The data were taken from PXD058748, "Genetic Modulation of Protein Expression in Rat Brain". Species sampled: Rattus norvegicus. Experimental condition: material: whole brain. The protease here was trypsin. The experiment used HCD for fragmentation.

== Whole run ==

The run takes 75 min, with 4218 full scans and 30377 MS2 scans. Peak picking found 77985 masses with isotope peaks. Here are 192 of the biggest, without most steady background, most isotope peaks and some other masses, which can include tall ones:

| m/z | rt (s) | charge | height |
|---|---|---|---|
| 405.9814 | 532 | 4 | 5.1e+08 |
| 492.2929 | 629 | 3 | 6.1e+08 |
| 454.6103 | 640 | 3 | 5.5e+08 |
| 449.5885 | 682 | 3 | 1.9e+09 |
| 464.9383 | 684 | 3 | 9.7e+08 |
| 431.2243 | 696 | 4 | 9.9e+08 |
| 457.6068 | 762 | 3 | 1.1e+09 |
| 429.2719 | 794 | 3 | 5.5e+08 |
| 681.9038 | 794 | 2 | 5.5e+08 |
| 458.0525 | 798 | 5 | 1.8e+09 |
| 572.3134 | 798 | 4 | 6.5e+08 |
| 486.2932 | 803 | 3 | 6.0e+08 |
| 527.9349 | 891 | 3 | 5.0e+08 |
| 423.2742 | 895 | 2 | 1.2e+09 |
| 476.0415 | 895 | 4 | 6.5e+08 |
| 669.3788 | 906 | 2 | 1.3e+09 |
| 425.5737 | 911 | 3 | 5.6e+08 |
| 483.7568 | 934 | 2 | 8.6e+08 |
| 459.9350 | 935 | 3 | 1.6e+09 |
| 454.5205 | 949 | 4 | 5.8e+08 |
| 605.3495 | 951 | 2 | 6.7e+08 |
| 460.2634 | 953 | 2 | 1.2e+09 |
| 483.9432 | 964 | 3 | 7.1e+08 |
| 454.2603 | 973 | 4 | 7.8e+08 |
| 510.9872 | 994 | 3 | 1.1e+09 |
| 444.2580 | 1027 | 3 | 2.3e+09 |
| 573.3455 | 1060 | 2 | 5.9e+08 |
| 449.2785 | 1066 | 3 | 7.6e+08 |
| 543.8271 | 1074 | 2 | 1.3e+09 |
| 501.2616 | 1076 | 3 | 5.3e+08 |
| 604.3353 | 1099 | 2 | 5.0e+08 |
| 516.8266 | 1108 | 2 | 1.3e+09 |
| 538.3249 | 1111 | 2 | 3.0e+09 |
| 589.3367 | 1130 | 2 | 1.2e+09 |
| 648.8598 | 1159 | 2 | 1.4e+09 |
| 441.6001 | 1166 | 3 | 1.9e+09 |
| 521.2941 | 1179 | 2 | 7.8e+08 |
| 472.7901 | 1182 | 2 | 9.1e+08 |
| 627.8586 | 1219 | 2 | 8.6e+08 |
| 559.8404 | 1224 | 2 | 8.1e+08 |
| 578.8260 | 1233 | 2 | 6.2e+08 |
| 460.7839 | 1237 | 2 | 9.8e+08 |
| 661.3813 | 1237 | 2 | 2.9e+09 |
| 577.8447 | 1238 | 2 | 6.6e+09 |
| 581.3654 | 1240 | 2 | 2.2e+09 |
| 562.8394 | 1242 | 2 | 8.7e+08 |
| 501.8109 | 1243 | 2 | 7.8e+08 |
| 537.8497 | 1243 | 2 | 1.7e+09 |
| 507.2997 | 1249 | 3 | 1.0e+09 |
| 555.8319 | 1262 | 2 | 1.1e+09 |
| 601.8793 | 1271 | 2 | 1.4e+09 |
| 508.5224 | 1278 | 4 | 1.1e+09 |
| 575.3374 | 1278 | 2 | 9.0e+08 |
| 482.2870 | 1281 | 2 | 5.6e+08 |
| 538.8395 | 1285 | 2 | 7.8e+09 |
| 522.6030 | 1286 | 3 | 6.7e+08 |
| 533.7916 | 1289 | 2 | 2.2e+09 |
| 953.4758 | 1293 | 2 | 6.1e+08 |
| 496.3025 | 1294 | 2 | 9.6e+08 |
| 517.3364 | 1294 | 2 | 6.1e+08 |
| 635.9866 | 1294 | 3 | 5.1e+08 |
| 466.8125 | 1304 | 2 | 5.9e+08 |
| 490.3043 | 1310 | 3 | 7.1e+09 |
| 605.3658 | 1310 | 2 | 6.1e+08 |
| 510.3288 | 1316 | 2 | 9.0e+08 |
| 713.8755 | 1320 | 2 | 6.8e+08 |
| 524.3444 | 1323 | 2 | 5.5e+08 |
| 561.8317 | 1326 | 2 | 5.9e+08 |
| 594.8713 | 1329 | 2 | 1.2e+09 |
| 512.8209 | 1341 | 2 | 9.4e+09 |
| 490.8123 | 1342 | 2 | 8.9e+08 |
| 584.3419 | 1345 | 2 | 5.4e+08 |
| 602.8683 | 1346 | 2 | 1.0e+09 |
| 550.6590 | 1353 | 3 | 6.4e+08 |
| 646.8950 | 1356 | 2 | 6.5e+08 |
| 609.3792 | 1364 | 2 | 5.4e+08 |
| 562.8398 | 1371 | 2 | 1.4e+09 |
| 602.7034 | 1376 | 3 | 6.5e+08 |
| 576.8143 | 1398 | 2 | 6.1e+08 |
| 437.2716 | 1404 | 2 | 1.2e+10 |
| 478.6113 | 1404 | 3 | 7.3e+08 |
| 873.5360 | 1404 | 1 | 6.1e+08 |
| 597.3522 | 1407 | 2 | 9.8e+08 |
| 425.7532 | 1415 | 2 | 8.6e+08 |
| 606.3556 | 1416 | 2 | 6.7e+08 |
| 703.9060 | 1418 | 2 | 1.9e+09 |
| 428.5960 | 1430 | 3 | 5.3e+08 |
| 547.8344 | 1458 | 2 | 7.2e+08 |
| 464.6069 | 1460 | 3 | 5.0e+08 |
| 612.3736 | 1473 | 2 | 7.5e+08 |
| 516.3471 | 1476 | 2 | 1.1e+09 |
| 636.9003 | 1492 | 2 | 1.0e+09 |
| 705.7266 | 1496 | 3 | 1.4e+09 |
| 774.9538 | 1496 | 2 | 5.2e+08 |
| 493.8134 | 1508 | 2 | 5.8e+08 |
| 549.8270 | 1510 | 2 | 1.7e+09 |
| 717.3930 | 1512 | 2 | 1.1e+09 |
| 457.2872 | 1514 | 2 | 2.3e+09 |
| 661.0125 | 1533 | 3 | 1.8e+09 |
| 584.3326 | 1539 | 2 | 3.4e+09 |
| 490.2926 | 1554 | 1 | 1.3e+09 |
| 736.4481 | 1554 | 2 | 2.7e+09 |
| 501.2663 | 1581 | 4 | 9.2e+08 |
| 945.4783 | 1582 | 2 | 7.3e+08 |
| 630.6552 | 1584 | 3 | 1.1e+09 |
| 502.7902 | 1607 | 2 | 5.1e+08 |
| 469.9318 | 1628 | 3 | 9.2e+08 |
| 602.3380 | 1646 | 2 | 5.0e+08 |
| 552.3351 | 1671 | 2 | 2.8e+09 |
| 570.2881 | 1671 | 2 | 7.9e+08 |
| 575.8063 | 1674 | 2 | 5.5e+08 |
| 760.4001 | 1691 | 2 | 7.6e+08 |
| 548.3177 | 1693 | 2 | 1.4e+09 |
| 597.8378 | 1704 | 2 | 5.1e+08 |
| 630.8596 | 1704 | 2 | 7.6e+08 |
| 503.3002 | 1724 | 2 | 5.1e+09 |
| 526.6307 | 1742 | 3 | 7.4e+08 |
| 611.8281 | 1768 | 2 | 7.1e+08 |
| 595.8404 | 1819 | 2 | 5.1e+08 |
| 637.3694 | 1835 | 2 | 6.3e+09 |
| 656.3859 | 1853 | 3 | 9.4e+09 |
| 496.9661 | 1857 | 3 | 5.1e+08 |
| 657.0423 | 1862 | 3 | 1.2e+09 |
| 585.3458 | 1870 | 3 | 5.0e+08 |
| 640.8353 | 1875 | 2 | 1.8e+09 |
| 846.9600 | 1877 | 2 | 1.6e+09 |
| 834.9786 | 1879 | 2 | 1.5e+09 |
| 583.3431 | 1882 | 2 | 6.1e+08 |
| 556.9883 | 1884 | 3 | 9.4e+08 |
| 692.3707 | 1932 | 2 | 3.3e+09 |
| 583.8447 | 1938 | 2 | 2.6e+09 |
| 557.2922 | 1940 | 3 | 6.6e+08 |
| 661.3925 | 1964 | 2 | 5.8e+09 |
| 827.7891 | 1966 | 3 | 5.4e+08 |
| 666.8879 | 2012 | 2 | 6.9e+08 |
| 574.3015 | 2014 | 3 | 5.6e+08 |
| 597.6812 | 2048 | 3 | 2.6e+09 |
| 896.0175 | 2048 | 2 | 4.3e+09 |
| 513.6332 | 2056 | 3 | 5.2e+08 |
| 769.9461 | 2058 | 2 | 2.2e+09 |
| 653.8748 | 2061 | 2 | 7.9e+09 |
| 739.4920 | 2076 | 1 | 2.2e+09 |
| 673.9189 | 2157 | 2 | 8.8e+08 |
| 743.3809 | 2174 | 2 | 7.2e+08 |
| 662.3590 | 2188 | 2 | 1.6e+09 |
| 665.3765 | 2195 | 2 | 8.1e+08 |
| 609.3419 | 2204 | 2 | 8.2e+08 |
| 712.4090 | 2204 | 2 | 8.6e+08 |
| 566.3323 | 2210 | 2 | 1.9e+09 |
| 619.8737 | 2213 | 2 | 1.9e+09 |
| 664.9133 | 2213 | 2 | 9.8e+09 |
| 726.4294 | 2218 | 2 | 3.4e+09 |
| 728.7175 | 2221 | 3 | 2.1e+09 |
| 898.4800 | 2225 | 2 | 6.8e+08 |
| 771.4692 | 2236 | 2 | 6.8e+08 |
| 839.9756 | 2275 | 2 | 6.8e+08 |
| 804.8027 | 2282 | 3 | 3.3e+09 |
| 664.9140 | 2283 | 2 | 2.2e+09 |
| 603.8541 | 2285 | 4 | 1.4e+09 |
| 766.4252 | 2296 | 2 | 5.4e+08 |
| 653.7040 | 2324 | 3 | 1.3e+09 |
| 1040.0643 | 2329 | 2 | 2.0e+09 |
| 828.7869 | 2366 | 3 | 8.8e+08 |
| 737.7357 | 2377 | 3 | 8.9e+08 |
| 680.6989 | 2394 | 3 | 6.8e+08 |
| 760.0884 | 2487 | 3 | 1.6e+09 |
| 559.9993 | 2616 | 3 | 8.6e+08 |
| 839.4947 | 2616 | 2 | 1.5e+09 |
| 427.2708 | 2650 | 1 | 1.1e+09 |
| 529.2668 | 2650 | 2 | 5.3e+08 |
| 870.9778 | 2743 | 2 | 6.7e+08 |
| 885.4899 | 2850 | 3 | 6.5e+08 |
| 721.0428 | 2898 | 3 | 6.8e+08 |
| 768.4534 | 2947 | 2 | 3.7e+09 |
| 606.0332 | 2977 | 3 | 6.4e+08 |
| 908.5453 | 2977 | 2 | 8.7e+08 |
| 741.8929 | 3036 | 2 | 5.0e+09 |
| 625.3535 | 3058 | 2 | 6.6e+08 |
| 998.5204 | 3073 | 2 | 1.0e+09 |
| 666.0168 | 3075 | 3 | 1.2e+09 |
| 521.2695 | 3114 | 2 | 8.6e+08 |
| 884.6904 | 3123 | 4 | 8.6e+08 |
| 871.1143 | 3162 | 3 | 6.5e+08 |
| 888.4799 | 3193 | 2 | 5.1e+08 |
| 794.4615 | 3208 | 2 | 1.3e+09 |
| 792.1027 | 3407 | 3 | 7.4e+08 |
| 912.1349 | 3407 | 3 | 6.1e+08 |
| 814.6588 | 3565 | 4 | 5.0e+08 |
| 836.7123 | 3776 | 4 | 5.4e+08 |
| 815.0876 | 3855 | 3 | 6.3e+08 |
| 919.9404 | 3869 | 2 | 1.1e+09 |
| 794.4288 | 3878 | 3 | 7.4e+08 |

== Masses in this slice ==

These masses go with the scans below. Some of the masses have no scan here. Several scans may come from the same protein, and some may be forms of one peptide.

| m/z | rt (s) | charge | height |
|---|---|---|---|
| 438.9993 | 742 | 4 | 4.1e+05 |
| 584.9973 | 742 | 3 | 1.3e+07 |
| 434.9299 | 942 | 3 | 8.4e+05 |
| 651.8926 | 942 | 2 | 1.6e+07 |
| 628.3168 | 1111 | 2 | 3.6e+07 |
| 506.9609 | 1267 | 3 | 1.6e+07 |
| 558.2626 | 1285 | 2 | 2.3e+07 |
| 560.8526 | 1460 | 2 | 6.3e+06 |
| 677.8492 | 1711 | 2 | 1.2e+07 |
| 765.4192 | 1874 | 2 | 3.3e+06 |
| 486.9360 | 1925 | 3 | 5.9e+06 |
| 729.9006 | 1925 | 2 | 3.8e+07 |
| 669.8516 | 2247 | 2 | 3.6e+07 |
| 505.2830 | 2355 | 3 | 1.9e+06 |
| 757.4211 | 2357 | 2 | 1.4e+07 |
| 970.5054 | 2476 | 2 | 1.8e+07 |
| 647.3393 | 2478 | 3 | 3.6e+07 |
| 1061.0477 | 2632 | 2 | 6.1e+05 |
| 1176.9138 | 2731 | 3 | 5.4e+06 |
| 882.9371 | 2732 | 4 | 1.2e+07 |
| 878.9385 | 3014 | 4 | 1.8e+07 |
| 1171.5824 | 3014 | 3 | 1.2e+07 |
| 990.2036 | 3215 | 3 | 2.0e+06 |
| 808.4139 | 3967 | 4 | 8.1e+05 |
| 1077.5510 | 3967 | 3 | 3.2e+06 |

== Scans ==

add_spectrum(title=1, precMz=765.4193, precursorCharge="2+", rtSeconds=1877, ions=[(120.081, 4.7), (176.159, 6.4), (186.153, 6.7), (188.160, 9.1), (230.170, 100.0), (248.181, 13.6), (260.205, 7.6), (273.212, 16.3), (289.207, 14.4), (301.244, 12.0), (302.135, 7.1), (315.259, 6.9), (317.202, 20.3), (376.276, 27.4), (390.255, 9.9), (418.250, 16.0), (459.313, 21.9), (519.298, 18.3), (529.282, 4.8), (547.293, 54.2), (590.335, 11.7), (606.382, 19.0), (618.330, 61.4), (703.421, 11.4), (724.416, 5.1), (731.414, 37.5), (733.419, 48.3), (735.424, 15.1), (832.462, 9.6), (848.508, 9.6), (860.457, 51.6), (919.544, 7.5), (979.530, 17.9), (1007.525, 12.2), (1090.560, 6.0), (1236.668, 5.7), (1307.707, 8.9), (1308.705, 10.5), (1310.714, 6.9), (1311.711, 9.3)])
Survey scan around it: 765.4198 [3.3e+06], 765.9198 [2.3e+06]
Top candidate: (+229.16)-STEALEFM(+15.99)K(+229.16)
Estimated probability: 99%
Fragment matches: 120.081: immonium F, 230.170: tag ion, 289.207: a1, 302.135: internal-TEA, 317.202: b1, 376.276: y1, 390.255: a2, 418.250: b2, 459.313: y2-CH4SO, 519.298: a3, 529.282: b3-H2O, 547.293: b3, 590.335: a4, 606.382: y3-CH4SO, 618.330: b4, 703.421: a5, 731.414: b5, 733.419: p-CH4SO(2+), 735.424: y4-CH4SO, 832.462: a6, 848.508: y5-CH4SO, 860.457: b6, 919.544: y6-CH4SO, 979.530: a7, 1007.525: b7, 1090.560: b8-CH4SO

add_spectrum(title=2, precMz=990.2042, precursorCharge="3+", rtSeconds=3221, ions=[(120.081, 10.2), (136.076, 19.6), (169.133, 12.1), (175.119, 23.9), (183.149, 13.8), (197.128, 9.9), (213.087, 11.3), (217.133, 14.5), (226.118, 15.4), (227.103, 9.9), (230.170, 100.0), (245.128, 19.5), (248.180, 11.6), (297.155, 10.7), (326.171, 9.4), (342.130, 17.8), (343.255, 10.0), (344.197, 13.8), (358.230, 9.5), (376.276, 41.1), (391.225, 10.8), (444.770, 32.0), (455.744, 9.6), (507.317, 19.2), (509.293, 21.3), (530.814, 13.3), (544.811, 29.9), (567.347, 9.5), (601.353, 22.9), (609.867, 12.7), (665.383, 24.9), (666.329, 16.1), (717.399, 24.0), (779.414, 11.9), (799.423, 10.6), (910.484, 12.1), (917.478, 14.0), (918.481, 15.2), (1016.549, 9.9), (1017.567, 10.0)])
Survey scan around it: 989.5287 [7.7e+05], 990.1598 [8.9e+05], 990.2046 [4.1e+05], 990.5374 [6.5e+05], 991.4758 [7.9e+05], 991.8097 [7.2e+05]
Top candidate: (+229.16)-K(+229.16)WDEALQLTPEDATLYEMK(+229.16)
Estimated probability: 90%
Fragment matches: 136.076: immonium Y, 230.170: tag ion, 342.130: internal-PED, 376.276: y1, 444.770: b3(2+), 507.317: y2, 509.293: b4(2+), 544.811: b5(2+), 601.353: b6(2+), 665.383: b7(2+), 799.423: y4

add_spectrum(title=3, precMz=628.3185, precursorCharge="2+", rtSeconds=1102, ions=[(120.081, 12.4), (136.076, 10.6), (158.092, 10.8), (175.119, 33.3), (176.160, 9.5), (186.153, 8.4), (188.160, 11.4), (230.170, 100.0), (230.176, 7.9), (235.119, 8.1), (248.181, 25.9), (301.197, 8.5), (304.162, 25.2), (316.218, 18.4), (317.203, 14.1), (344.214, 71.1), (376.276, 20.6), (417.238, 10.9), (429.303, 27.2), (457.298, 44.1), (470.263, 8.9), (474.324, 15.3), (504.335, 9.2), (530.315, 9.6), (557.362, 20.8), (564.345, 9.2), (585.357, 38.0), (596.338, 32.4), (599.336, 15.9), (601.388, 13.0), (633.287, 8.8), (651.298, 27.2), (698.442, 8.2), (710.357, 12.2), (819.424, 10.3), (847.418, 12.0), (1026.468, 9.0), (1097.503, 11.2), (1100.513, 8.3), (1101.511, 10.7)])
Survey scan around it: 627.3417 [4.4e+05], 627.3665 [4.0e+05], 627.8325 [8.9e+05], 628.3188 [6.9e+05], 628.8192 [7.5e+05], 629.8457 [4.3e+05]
Top candidate: (+229.16)-SC(+57.02)SSPVFSR
Estimated probability: 99%
Fragment matches: 120.081: immonium F, 158.092: y1-NH3, 175.119: y1, 230.170: tag ion, 317.203: b1, 633.287: b4-H2O, 651.298: b4, 819.424: a6, 847.418: b6

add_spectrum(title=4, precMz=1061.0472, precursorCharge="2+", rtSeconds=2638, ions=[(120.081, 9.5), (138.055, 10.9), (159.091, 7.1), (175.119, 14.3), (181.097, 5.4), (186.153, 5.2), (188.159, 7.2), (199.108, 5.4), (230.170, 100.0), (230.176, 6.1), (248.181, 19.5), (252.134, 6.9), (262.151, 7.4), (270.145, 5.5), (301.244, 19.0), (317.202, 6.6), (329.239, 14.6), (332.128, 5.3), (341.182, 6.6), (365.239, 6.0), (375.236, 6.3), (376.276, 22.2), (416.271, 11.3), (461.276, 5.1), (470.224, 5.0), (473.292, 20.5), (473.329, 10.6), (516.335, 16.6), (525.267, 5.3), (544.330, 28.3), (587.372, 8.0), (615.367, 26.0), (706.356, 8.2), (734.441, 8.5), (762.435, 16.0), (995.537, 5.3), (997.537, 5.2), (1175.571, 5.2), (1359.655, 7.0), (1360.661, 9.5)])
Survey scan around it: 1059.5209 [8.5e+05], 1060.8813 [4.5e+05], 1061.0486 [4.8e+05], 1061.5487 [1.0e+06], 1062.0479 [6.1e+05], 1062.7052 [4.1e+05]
Top candidate: (+229.16)-VSGAAFPSPTAAEMAEISR
Estimated probability: 99%
Fragment matches: 120.081: immonium F, 175.119: y1, 230.170: tag ion, 252.134: internal-PTA-H2O, 262.151: y2, 270.145: internal-PTA, 301.244: a1, 329.239: b1, 332.128: internal-AEM, 341.182: internal-PTAA, 375.236: y3, 416.271: b2, 470.224: internal-PTAAE, 473.292: b3, 516.335: a4, 525.267: internal-PSPTAA, 544.330: b4, 587.372: a5, 615.367: b5, 706.356: y6, 734.441: a6, 762.435: b6, 1175.571: y11, 1359.655: y13, 1360.661: y13 isotope

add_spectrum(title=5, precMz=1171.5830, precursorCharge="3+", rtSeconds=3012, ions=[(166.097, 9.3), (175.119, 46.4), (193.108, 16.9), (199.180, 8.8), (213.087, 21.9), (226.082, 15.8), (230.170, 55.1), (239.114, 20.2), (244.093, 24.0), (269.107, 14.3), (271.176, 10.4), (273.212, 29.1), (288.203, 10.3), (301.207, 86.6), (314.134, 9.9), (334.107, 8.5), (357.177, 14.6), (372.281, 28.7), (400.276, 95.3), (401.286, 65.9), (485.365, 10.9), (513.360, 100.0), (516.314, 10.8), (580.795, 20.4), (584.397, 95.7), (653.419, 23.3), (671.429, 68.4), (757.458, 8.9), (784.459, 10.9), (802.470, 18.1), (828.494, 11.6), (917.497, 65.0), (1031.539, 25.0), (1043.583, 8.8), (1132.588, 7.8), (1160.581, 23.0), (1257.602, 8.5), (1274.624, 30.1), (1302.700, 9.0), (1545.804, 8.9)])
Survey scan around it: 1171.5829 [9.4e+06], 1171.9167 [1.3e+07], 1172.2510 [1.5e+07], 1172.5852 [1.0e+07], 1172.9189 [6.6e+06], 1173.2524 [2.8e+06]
Top candidate: (+229.16)-AVLASMDNENMHTPDIGGQGTTSQAIQDIIR
Estimated probability: 99%
Fragment matches: 175.119: y1, 213.087: internal-PD, 226.082: internal-NE-H2O, 230.170: tag ion, 239.114: internal-HT, 244.093: internal-NE, 269.107: internal-MH, 271.176: y2-NH3, 273.212: a1, 288.203: y2, 301.207: b1, 314.134: internal-TPD, 334.107: internal-SMD, 357.177: internal-IQD, 372.281: a2, 400.276: b2, 401.286: y3, 485.365: a3, 513.360: b3, 516.314: y4, 584.397: b4, 653.419: b5-H2O, 671.429: b5, 757.458: y6, 784.459: b6-H2O, 802.470: b6, 828.494: y7, 917.497: b7, 1031.539: b8, 1043.583: y9, 1132.588: a9, 1160.581: b9, 1257.602: b10-NH3, 1274.624: b10, 1302.700: y12

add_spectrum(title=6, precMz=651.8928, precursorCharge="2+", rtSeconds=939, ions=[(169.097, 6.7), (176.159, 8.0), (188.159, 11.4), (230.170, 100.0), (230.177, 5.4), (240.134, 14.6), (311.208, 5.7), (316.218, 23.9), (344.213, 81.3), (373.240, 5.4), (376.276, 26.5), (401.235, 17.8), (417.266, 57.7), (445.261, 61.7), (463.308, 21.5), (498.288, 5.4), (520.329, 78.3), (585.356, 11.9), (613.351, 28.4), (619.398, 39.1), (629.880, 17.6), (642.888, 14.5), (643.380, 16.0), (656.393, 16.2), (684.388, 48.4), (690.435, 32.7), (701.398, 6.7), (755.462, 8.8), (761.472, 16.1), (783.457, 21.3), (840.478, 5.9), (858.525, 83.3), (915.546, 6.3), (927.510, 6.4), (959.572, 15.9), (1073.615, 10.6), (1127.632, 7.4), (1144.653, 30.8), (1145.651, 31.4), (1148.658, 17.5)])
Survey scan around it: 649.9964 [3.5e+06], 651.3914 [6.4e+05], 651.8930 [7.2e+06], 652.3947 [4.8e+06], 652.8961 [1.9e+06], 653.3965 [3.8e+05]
Top candidate: (+229.16)-NTPAAVGSK(+229.16)
Estimated probability: 99%
Fragment matches: 169.097: internal-PA, 230.170: tag ion, 240.134: internal-PAA, 316.218: a1, 344.213: b1, 376.276: y1, 417.266: a2, 445.261: b2, 463.308: y2, 520.329: y3, 585.356: a4, 613.351: b4, 619.398: y4, 642.888: p-H2O(2+), 643.380: p-NH3(2+), 656.393: a5, 684.388: b5, 690.435: y5, 755.462: a6, 761.472: y6, 783.457: b6, 840.478: b7, 858.525: y7, 927.510: b8, 959.572: y8

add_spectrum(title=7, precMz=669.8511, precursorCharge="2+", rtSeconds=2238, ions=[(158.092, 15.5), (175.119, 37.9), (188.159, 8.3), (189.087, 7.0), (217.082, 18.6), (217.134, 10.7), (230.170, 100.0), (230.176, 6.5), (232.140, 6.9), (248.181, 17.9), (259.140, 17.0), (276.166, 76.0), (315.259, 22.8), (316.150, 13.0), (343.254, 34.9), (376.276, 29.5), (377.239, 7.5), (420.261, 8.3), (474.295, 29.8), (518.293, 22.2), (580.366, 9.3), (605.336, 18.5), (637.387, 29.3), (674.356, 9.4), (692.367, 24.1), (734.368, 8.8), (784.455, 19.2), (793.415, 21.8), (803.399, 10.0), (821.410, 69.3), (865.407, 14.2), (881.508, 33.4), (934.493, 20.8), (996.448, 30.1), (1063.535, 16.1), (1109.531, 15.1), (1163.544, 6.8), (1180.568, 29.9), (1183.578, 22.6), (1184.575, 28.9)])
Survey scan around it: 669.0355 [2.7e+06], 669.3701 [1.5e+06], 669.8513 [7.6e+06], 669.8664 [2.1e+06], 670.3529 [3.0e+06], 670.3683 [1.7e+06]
Top candidate: (+229.16)-LMMSELETR
Estimated probability: 99%
Fragment matches: 158.092: y1-NH3, 175.119: y1, 189.087: internal-SE-CO, 217.082: internal-SE, 230.170: tag ion, 259.140: y2-NH3, 276.166: y2, 315.259: a1, 343.254: b1, 474.295: b2, 518.293: y4, 605.336: b3, 674.356: b4-H2O, 692.367: b4, 734.368: y6, 793.415: a5, 803.399: b5-H2O, 821.410: b5, 865.407: y7, 934.493: b6, 996.448: y8, 1063.535: b7

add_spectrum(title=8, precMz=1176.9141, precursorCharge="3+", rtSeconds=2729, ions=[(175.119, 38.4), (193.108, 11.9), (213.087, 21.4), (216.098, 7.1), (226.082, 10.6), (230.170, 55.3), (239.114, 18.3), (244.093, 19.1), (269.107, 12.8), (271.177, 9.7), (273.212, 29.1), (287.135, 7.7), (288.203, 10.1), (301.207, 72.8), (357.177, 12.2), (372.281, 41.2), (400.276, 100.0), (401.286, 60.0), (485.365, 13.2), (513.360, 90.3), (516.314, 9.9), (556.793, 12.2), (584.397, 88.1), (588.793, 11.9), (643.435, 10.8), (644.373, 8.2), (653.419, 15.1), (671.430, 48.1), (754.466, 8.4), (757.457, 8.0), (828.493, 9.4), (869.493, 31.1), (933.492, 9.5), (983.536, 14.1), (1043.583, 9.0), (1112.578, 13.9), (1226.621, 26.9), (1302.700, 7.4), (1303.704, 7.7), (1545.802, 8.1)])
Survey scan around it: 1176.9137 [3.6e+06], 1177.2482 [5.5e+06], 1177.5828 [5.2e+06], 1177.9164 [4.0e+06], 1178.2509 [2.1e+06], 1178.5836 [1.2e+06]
Compared with scan 5, the neutral mass is about 15.99 Da heavier. Recurring here: scan 5's y1, y2, y3, y4, y6, y7, y9 and y12. Moved by the same mass: scan 5's b7 to 933.492.
Top candidate: (+229.16)-AVLASM(+15.99)DNENMHTPDIGGQGTTSQAIQDIIR
Estimated probability: 95%
Fragment matches: 175.119: y1, 213.087: internal-PD, 216.098: internal-SQ, 226.082: internal-NE-H2O, 230.170: tag ion, 239.114: internal-HT, 244.093: internal-NE, 269.107: internal-MH, 271.177: y2-NH3, 273.212: a1, 287.135: internal-QGT, 288.203: y2, 301.207: b1, 357.177: internal-IQD, 372.281: a2, 400.276: b2, 401.286: y3, 485.365: a3, 513.360: b3, 516.314: y4, 584.397: b4, 643.435: a5, 644.373: y5, 653.419: b5-H2O, 671.430: b5, 754.466: b6-CH4SO, 757.457: y6, 828.493: y7, 869.493: b7-CH4SO, 933.492: b7, 983.536: b8-CH4SO, 1043.583: y9, 1112.578: b9-CH4SO, 1226.621: b10-CH4SO, 1302.700: y12, 1303.704: y12 isotope

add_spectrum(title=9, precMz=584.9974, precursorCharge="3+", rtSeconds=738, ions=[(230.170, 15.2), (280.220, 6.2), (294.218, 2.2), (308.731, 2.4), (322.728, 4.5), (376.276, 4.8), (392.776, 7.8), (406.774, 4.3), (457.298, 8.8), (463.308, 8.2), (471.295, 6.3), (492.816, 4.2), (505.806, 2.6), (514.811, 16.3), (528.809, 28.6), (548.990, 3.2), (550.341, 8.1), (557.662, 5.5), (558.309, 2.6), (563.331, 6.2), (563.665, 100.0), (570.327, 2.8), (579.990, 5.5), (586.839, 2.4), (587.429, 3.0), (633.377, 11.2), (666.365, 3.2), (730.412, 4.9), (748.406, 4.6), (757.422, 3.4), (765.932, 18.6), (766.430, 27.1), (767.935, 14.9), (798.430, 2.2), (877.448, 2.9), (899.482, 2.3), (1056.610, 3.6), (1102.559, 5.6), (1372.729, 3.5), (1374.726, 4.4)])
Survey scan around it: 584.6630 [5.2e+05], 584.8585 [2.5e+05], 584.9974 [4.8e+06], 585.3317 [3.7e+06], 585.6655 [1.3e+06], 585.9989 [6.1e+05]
Top candidate: (+229.16)-K(+229.16)GPAEDM(+15.99)SSK(+229.16)
Estimated probability: 99%
Fragment matches: 230.170: tag ion, 294.218: b1(2+), 322.728: b2(2+), 376.276: y1, 406.774: b4(2+), 463.308: y2, 471.295: b5(2+), 528.809: b6(2+), 550.341: y3, 563.665: p-CH4SO(3+), 587.429: b1, 633.377: y4-CH4SO, 748.406: y5-CH4SO, 877.448: y6-CH4SO, 1056.610: b6, 1102.559: y9-CH4SO

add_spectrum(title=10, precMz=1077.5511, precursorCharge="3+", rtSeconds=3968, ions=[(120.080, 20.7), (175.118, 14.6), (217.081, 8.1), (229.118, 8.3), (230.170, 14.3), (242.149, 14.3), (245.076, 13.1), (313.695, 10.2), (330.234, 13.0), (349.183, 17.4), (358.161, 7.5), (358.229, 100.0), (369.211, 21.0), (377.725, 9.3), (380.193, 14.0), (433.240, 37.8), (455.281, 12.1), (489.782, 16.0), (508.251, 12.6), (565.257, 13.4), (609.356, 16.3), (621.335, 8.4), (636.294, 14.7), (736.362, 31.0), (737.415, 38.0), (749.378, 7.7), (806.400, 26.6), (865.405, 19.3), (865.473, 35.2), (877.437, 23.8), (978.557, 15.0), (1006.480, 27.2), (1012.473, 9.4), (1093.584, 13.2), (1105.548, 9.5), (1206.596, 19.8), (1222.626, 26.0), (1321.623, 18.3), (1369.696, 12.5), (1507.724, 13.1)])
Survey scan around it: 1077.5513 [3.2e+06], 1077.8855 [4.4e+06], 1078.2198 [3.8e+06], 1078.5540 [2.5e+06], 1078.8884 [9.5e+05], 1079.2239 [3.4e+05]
Top candidate: (+229.16)-QPPGQQLDEFLQLSVDTVEAGLASESSR
Estimated probability: 99%
Fragment matches: 120.080: immonium F, 175.118: y1, 217.081: internal-DT, 229.118: internal-LD, 230.170: tag ion, 242.149: internal-QL, 245.076: internal-DE, 330.234: a1, 349.183: y3, 358.161: internal-LDE, 358.229: b1, 380.193: internal-PPGQ, 455.281: b2, 508.251: internal-PPGQQ, 565.257: y5, 609.356: b4, 621.335: internal-PPGQQL, 636.294: y6, 737.415: b5, 749.378: y7, 806.400: y8, 865.473: b6, 877.437: y9, 978.557: b7, 1006.480: y10, 1093.584: b8, 1105.548: y11, 1206.596: y12, 1222.626: b9, 1321.623: y13, 1369.696: b10, 1507.724: y15

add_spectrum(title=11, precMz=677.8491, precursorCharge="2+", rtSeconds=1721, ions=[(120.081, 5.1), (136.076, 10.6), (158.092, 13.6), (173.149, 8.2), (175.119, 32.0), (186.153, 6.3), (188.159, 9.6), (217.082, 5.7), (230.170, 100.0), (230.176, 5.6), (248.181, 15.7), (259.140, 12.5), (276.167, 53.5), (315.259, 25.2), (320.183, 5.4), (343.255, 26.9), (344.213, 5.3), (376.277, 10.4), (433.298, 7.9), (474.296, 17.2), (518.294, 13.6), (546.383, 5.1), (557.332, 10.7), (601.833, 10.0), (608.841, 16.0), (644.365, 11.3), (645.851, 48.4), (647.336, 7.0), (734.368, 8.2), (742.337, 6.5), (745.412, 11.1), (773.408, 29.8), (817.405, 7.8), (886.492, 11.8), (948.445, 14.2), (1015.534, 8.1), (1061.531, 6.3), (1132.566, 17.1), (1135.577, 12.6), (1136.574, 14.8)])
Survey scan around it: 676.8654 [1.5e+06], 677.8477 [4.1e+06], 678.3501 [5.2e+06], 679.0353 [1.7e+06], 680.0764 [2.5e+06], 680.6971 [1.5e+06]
Relative to scan 7, this peptide measures about 16.00 Da heavier. Recurring here: scan 7's b1, b2, y1, y2, y4 and y6.
Top candidate: (+229.16)-LMM(+15.99)SELETR
Estimated probability: 95%
Fragment matches: 158.092: y1-NH3, 175.119: y1, 230.170: tag ion, 259.140: y2-NH3, 276.167: y2, 315.259: a1, 343.255: b1, 474.296: b2, 518.294: y4, 557.332: b3-CH4SO, 644.365: b4-CH4SO, 645.851: p-CH4SO(2+), 647.336: y5, 734.368: y6, 773.408: b5-CH4SO, 817.405: y7-CH4SO, 886.492: b6-CH4SO, 948.445: y8-CH4SO, 1015.534: b7-CH4SO, 1061.531: b7-H2O

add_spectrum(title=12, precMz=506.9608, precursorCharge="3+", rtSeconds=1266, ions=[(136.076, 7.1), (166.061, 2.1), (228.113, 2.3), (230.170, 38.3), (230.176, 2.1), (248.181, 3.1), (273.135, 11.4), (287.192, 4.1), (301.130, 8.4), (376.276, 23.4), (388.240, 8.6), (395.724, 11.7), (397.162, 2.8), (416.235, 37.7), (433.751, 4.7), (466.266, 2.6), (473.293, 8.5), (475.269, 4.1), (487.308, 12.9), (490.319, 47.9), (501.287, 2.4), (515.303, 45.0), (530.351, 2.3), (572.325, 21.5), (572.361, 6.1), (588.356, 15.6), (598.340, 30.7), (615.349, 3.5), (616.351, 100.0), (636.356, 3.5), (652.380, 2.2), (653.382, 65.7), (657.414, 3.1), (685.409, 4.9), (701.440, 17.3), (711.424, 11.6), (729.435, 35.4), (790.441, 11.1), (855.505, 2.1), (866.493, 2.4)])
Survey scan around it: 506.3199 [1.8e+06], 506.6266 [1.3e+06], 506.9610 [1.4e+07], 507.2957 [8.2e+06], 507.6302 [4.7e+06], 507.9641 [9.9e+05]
Top candidate: (+229.16)-GEVTIHYNK(+229.16)
Estimated probability: 99%
Fragment matches: 136.076: immonium Y, 230.170: tag ion, 273.135: internal-HY-CO, 287.192: b1, 301.130: internal-HY, 376.276: y1, 388.240: a2, 395.724: y4(2+), 416.235: b2, 433.751: b6(2+), 473.293: y2-NH3, 487.308: a3, 490.319: y2, 501.287: p-NH3(3+), 515.303: b3, 588.356: a4, 598.340: b4-H2O, 616.351: b4, 636.356: y3-NH3, 653.382: y3, 701.440: a5, 711.424: b5-H2O, 729.435: b5, 790.441: y4, 866.493: b6

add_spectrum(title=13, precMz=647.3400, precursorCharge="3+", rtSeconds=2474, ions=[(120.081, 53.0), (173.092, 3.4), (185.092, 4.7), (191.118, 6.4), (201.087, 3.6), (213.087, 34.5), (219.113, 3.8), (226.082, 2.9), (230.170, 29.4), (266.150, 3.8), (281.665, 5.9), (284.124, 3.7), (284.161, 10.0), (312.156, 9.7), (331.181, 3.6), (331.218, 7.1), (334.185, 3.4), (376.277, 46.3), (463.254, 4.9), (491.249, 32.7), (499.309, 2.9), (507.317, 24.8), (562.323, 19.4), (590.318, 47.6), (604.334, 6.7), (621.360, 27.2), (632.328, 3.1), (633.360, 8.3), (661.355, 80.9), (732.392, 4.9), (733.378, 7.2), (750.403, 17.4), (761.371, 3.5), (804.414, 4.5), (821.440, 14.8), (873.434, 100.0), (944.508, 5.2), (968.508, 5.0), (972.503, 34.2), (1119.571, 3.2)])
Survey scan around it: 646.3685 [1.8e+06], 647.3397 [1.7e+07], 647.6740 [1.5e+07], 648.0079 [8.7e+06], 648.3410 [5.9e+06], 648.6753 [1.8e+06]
Top candidate: (+229.16)-TC(+57.02)VAPDVFAENMK(+229.16)
Estimated probability: 99%
Fragment matches: 120.081: immonium F, 173.092: internal-AE-CO, 185.092: internal-PD-CO, 191.118: internal-FA-CO, 201.087: internal-AE, 213.087: internal-PD, 219.113: internal-FA, 230.170: tag ion, 284.124: internal-APD, 312.156: internal-PDV, 331.218: b1, 376.277: y1, 463.254: a2, 491.249: b2, 507.317: y2, 562.323: a3, 590.318: b3, 604.334: y3-NH3, 621.360: y3, 633.360: a4, 661.355: b4, 732.392: y4-H2O, 733.378: y4-NH3, 750.403: y4, 804.414: y5-NH3, 821.440: y5, 873.434: b6, 944.508: a7, 968.508: y6, 972.503: b7, 1119.571: b8

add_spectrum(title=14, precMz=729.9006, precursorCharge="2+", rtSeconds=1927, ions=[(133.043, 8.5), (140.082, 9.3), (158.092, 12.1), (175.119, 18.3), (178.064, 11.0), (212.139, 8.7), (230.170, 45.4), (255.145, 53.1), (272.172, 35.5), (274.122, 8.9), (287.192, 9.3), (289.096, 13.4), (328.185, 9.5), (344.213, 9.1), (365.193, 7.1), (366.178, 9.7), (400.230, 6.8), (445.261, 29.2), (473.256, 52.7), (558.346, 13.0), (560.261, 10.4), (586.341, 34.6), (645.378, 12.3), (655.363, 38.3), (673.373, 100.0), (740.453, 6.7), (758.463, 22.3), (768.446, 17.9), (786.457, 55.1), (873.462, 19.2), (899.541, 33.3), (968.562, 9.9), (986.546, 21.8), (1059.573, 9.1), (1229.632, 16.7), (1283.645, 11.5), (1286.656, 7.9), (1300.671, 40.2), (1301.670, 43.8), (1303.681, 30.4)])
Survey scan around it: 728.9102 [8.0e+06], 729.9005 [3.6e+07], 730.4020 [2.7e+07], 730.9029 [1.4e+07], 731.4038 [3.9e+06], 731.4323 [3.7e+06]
Top candidate: (+229.16)-GGEISILC(+57.02)QPR
Estimated probability: 99%
Fragment matches: 133.043: immonium C(cam), 158.092: y1-NH3, 175.119: y1, 230.170: tag ion, 255.145: y2-NH3, 272.172: y2, 274.122: internal-LC(+57.02), 287.192: b1, 289.096: internal-C(+57.02)Q, 344.213: b2, 400.230: y3, 445.261: a3, 473.256: b3, 558.346: a4, 560.261: y4, 586.341: b4, 645.378: a5, 655.363: b5-H2O, 673.373: b5, 758.463: a6, 768.446: b6-H2O, 786.457: b6, 873.462: y7, 899.541: b7, 986.546: y8, 1059.573: b8

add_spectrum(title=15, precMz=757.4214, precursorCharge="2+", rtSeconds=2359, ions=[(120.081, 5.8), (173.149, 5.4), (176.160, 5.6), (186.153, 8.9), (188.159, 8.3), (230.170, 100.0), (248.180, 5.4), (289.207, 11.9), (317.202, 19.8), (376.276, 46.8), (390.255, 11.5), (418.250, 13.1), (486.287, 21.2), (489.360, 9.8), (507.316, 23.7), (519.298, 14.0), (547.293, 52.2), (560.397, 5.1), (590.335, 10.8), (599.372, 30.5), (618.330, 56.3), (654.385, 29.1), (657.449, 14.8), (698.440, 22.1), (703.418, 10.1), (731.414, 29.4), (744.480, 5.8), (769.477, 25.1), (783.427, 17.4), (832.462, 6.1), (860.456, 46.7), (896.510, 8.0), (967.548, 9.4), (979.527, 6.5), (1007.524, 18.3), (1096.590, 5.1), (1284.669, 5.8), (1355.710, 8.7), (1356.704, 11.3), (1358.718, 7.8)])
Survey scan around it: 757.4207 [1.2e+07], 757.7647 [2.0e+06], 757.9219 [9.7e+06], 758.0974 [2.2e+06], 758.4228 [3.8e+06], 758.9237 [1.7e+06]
Relative to scan 1, this peptide measures about 16.00 Da lighter. Shared peaks include that scan's b1, b2, b3, b4, b5, b6, b7 and y1.
Top candidate: (+229.16)-STEALEFMK(+229.16)
Estimated probability: 99%
Fragment matches: 120.081: immonium F, 230.170: tag ion, 289.207: a1, 317.202: b1, 376.276: y1, 390.255: a2, 418.250: b2, 507.316: y2, 519.298: a3, 547.293: b3, 590.335: a4, 618.330: b4, 654.385: y3, 703.418: a5, 731.414: b5, 783.427: y4, 832.462: a6, 860.456: b6, 896.510: y5, 967.548: y6, 979.527: a7, 1007.524: b7, 1096.590: y7

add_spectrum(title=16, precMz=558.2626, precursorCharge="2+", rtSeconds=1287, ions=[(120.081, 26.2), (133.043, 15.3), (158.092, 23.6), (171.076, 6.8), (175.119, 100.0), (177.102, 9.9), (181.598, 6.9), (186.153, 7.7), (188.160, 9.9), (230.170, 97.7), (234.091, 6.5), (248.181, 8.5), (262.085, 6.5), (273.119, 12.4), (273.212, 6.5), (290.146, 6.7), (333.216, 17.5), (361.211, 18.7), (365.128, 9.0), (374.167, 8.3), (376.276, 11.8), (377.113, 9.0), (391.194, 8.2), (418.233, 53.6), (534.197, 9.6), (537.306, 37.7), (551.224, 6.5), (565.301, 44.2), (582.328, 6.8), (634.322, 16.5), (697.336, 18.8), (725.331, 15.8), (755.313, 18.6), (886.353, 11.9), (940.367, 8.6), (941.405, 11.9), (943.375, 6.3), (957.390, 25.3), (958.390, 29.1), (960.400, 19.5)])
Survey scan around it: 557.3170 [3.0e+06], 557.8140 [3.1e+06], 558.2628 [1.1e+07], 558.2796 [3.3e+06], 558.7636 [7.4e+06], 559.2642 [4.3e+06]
Top candidate: (+229.16)-MGFC(+57.02)TDR
Estimated probability: 99%
Fragment matches: 120.081: immonium F, 133.043: immonium C(cam), 158.092: y1-NH3, 175.119: y1, 230.170: tag ion, 234.091: internal-C(+57.02)T-CO, 262.085: internal-C(+57.02)T, 273.119: y2-NH3, 290.146: y2, 333.216: a1, 361.211: b1, 365.128: internal-GFC(+57.02), 374.167: y3-NH3, 377.113: internal-C(+57.02)TD, 391.194: y3, 418.233: b2, 534.197: y4-NH3, 537.306: a3, 551.224: y4, 565.301: b3, 697.336: a4, 725.331: b4, 755.313: y6, 941.405: b6

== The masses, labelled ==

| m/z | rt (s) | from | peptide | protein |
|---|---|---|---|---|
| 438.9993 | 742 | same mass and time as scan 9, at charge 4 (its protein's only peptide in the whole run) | (+229.16)-K(+229.16)GPAEDM(+15.99)SSK(+229.16) | Ckap5 (rests on one peptide) |
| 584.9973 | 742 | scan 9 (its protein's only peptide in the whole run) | (+229.16)-K(+229.16)GPAEDM(+15.99)SSK(+229.16) | Ckap5 (rests on one peptide) |
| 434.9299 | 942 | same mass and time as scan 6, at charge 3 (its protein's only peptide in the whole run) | (+229.16)-NTPAAVGSK(+229.16) | Tes (rests on one peptide) |
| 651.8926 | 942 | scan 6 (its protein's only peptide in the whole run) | (+229.16)-NTPAAVGSK(+229.16) | Tes (rests on one peptide) |
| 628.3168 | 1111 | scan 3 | (+229.16)-SC(+57.02)SSPVFSR | Cpne6 |
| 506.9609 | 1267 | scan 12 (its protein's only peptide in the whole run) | (+229.16)-GEVTIHYNK(+229.16) | Pick1 (rests on one peptide) |
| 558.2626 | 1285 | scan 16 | (+229.16)-MGFC(+57.02)TDR | Hmgcs1 |
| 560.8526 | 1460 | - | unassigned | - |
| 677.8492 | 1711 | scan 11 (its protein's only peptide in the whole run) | (+229.16)-LMM(+15.99)SELETR | Ak4 (rests on one peptide) |
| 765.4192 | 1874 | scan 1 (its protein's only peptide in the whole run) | (+229.16)-STEALEFM(+15.99)K(+229.16) | Bsdc1 (rests on one peptide) |
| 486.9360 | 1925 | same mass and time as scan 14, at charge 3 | (+229.16)-GGEISILC(+57.02)QPR | Cntn2 |
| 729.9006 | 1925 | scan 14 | (+229.16)-GGEISILC(+57.02)QPR | Cntn2 |
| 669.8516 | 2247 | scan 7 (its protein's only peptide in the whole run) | (+229.16)-LMMSELETR | Ak4 (rests on one peptide) |
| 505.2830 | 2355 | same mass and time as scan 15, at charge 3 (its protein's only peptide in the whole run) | (+229.16)-STEALEFMK(+229.16) | Bsdc1 (rests on one peptide) |
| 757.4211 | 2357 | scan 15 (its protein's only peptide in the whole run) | (+229.16)-STEALEFMK(+229.16) | Bsdc1 (rests on one peptide) |
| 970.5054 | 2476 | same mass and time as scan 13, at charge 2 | (+229.16)-TC(+57.02)VAPDVFAENMK(+229.16) | Hmgcs1 |
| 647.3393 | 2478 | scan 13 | (+229.16)-TC(+57.02)VAPDVFAENMK(+229.16) | Hmgcs1 |
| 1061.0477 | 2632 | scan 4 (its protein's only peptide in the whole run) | (+229.16)-VSGAAFPSPTAAEMAEISR | Mff (rests on one peptide) |
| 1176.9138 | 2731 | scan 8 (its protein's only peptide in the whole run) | (+229.16)-AVLASM(+15.99)DNENMHTPDIGGQGTTSQAIQDIIR | Idh3g (rests on one peptide) |
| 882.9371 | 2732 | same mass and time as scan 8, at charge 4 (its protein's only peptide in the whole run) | (+229.16)-AVLASM(+15.99)DNENMHTPDIGGQGTTSQAIQDIIR | Idh3g (rests on one peptide) |
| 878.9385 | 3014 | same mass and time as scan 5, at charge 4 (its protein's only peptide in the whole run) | (+229.16)-AVLASMDNENMHTPDIGGQGTTSQAIQDIIR | Idh3g (rests on one peptide) |
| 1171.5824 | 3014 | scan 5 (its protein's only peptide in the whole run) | (+229.16)-AVLASMDNENMHTPDIGGQGTTSQAIQDIIR | Idh3g (rests on one peptide) |
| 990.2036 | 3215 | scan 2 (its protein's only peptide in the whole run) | (+229.16)-K(+229.16)WDEALQLTPEDATLYEMK(+229.16) | Ttc33 (rests on one peptide) |
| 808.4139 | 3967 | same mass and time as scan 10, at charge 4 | (+229.16)-QPPGQQLDEFLQLSVDTVEAGLASESSR | Mms19 |
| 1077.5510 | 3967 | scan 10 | (+229.16)-QPPGQQLDEFLQLSVDTVEAGLASESSR | Mms19 |

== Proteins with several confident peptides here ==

- Scans 13 and 16: 2 peptides of Hydroxymethylglutaryl-CoA synthase, cytoplasmic (Hmgcs1, P17425). These scans cover residues 56-62 and 416-428 of its 520 residues.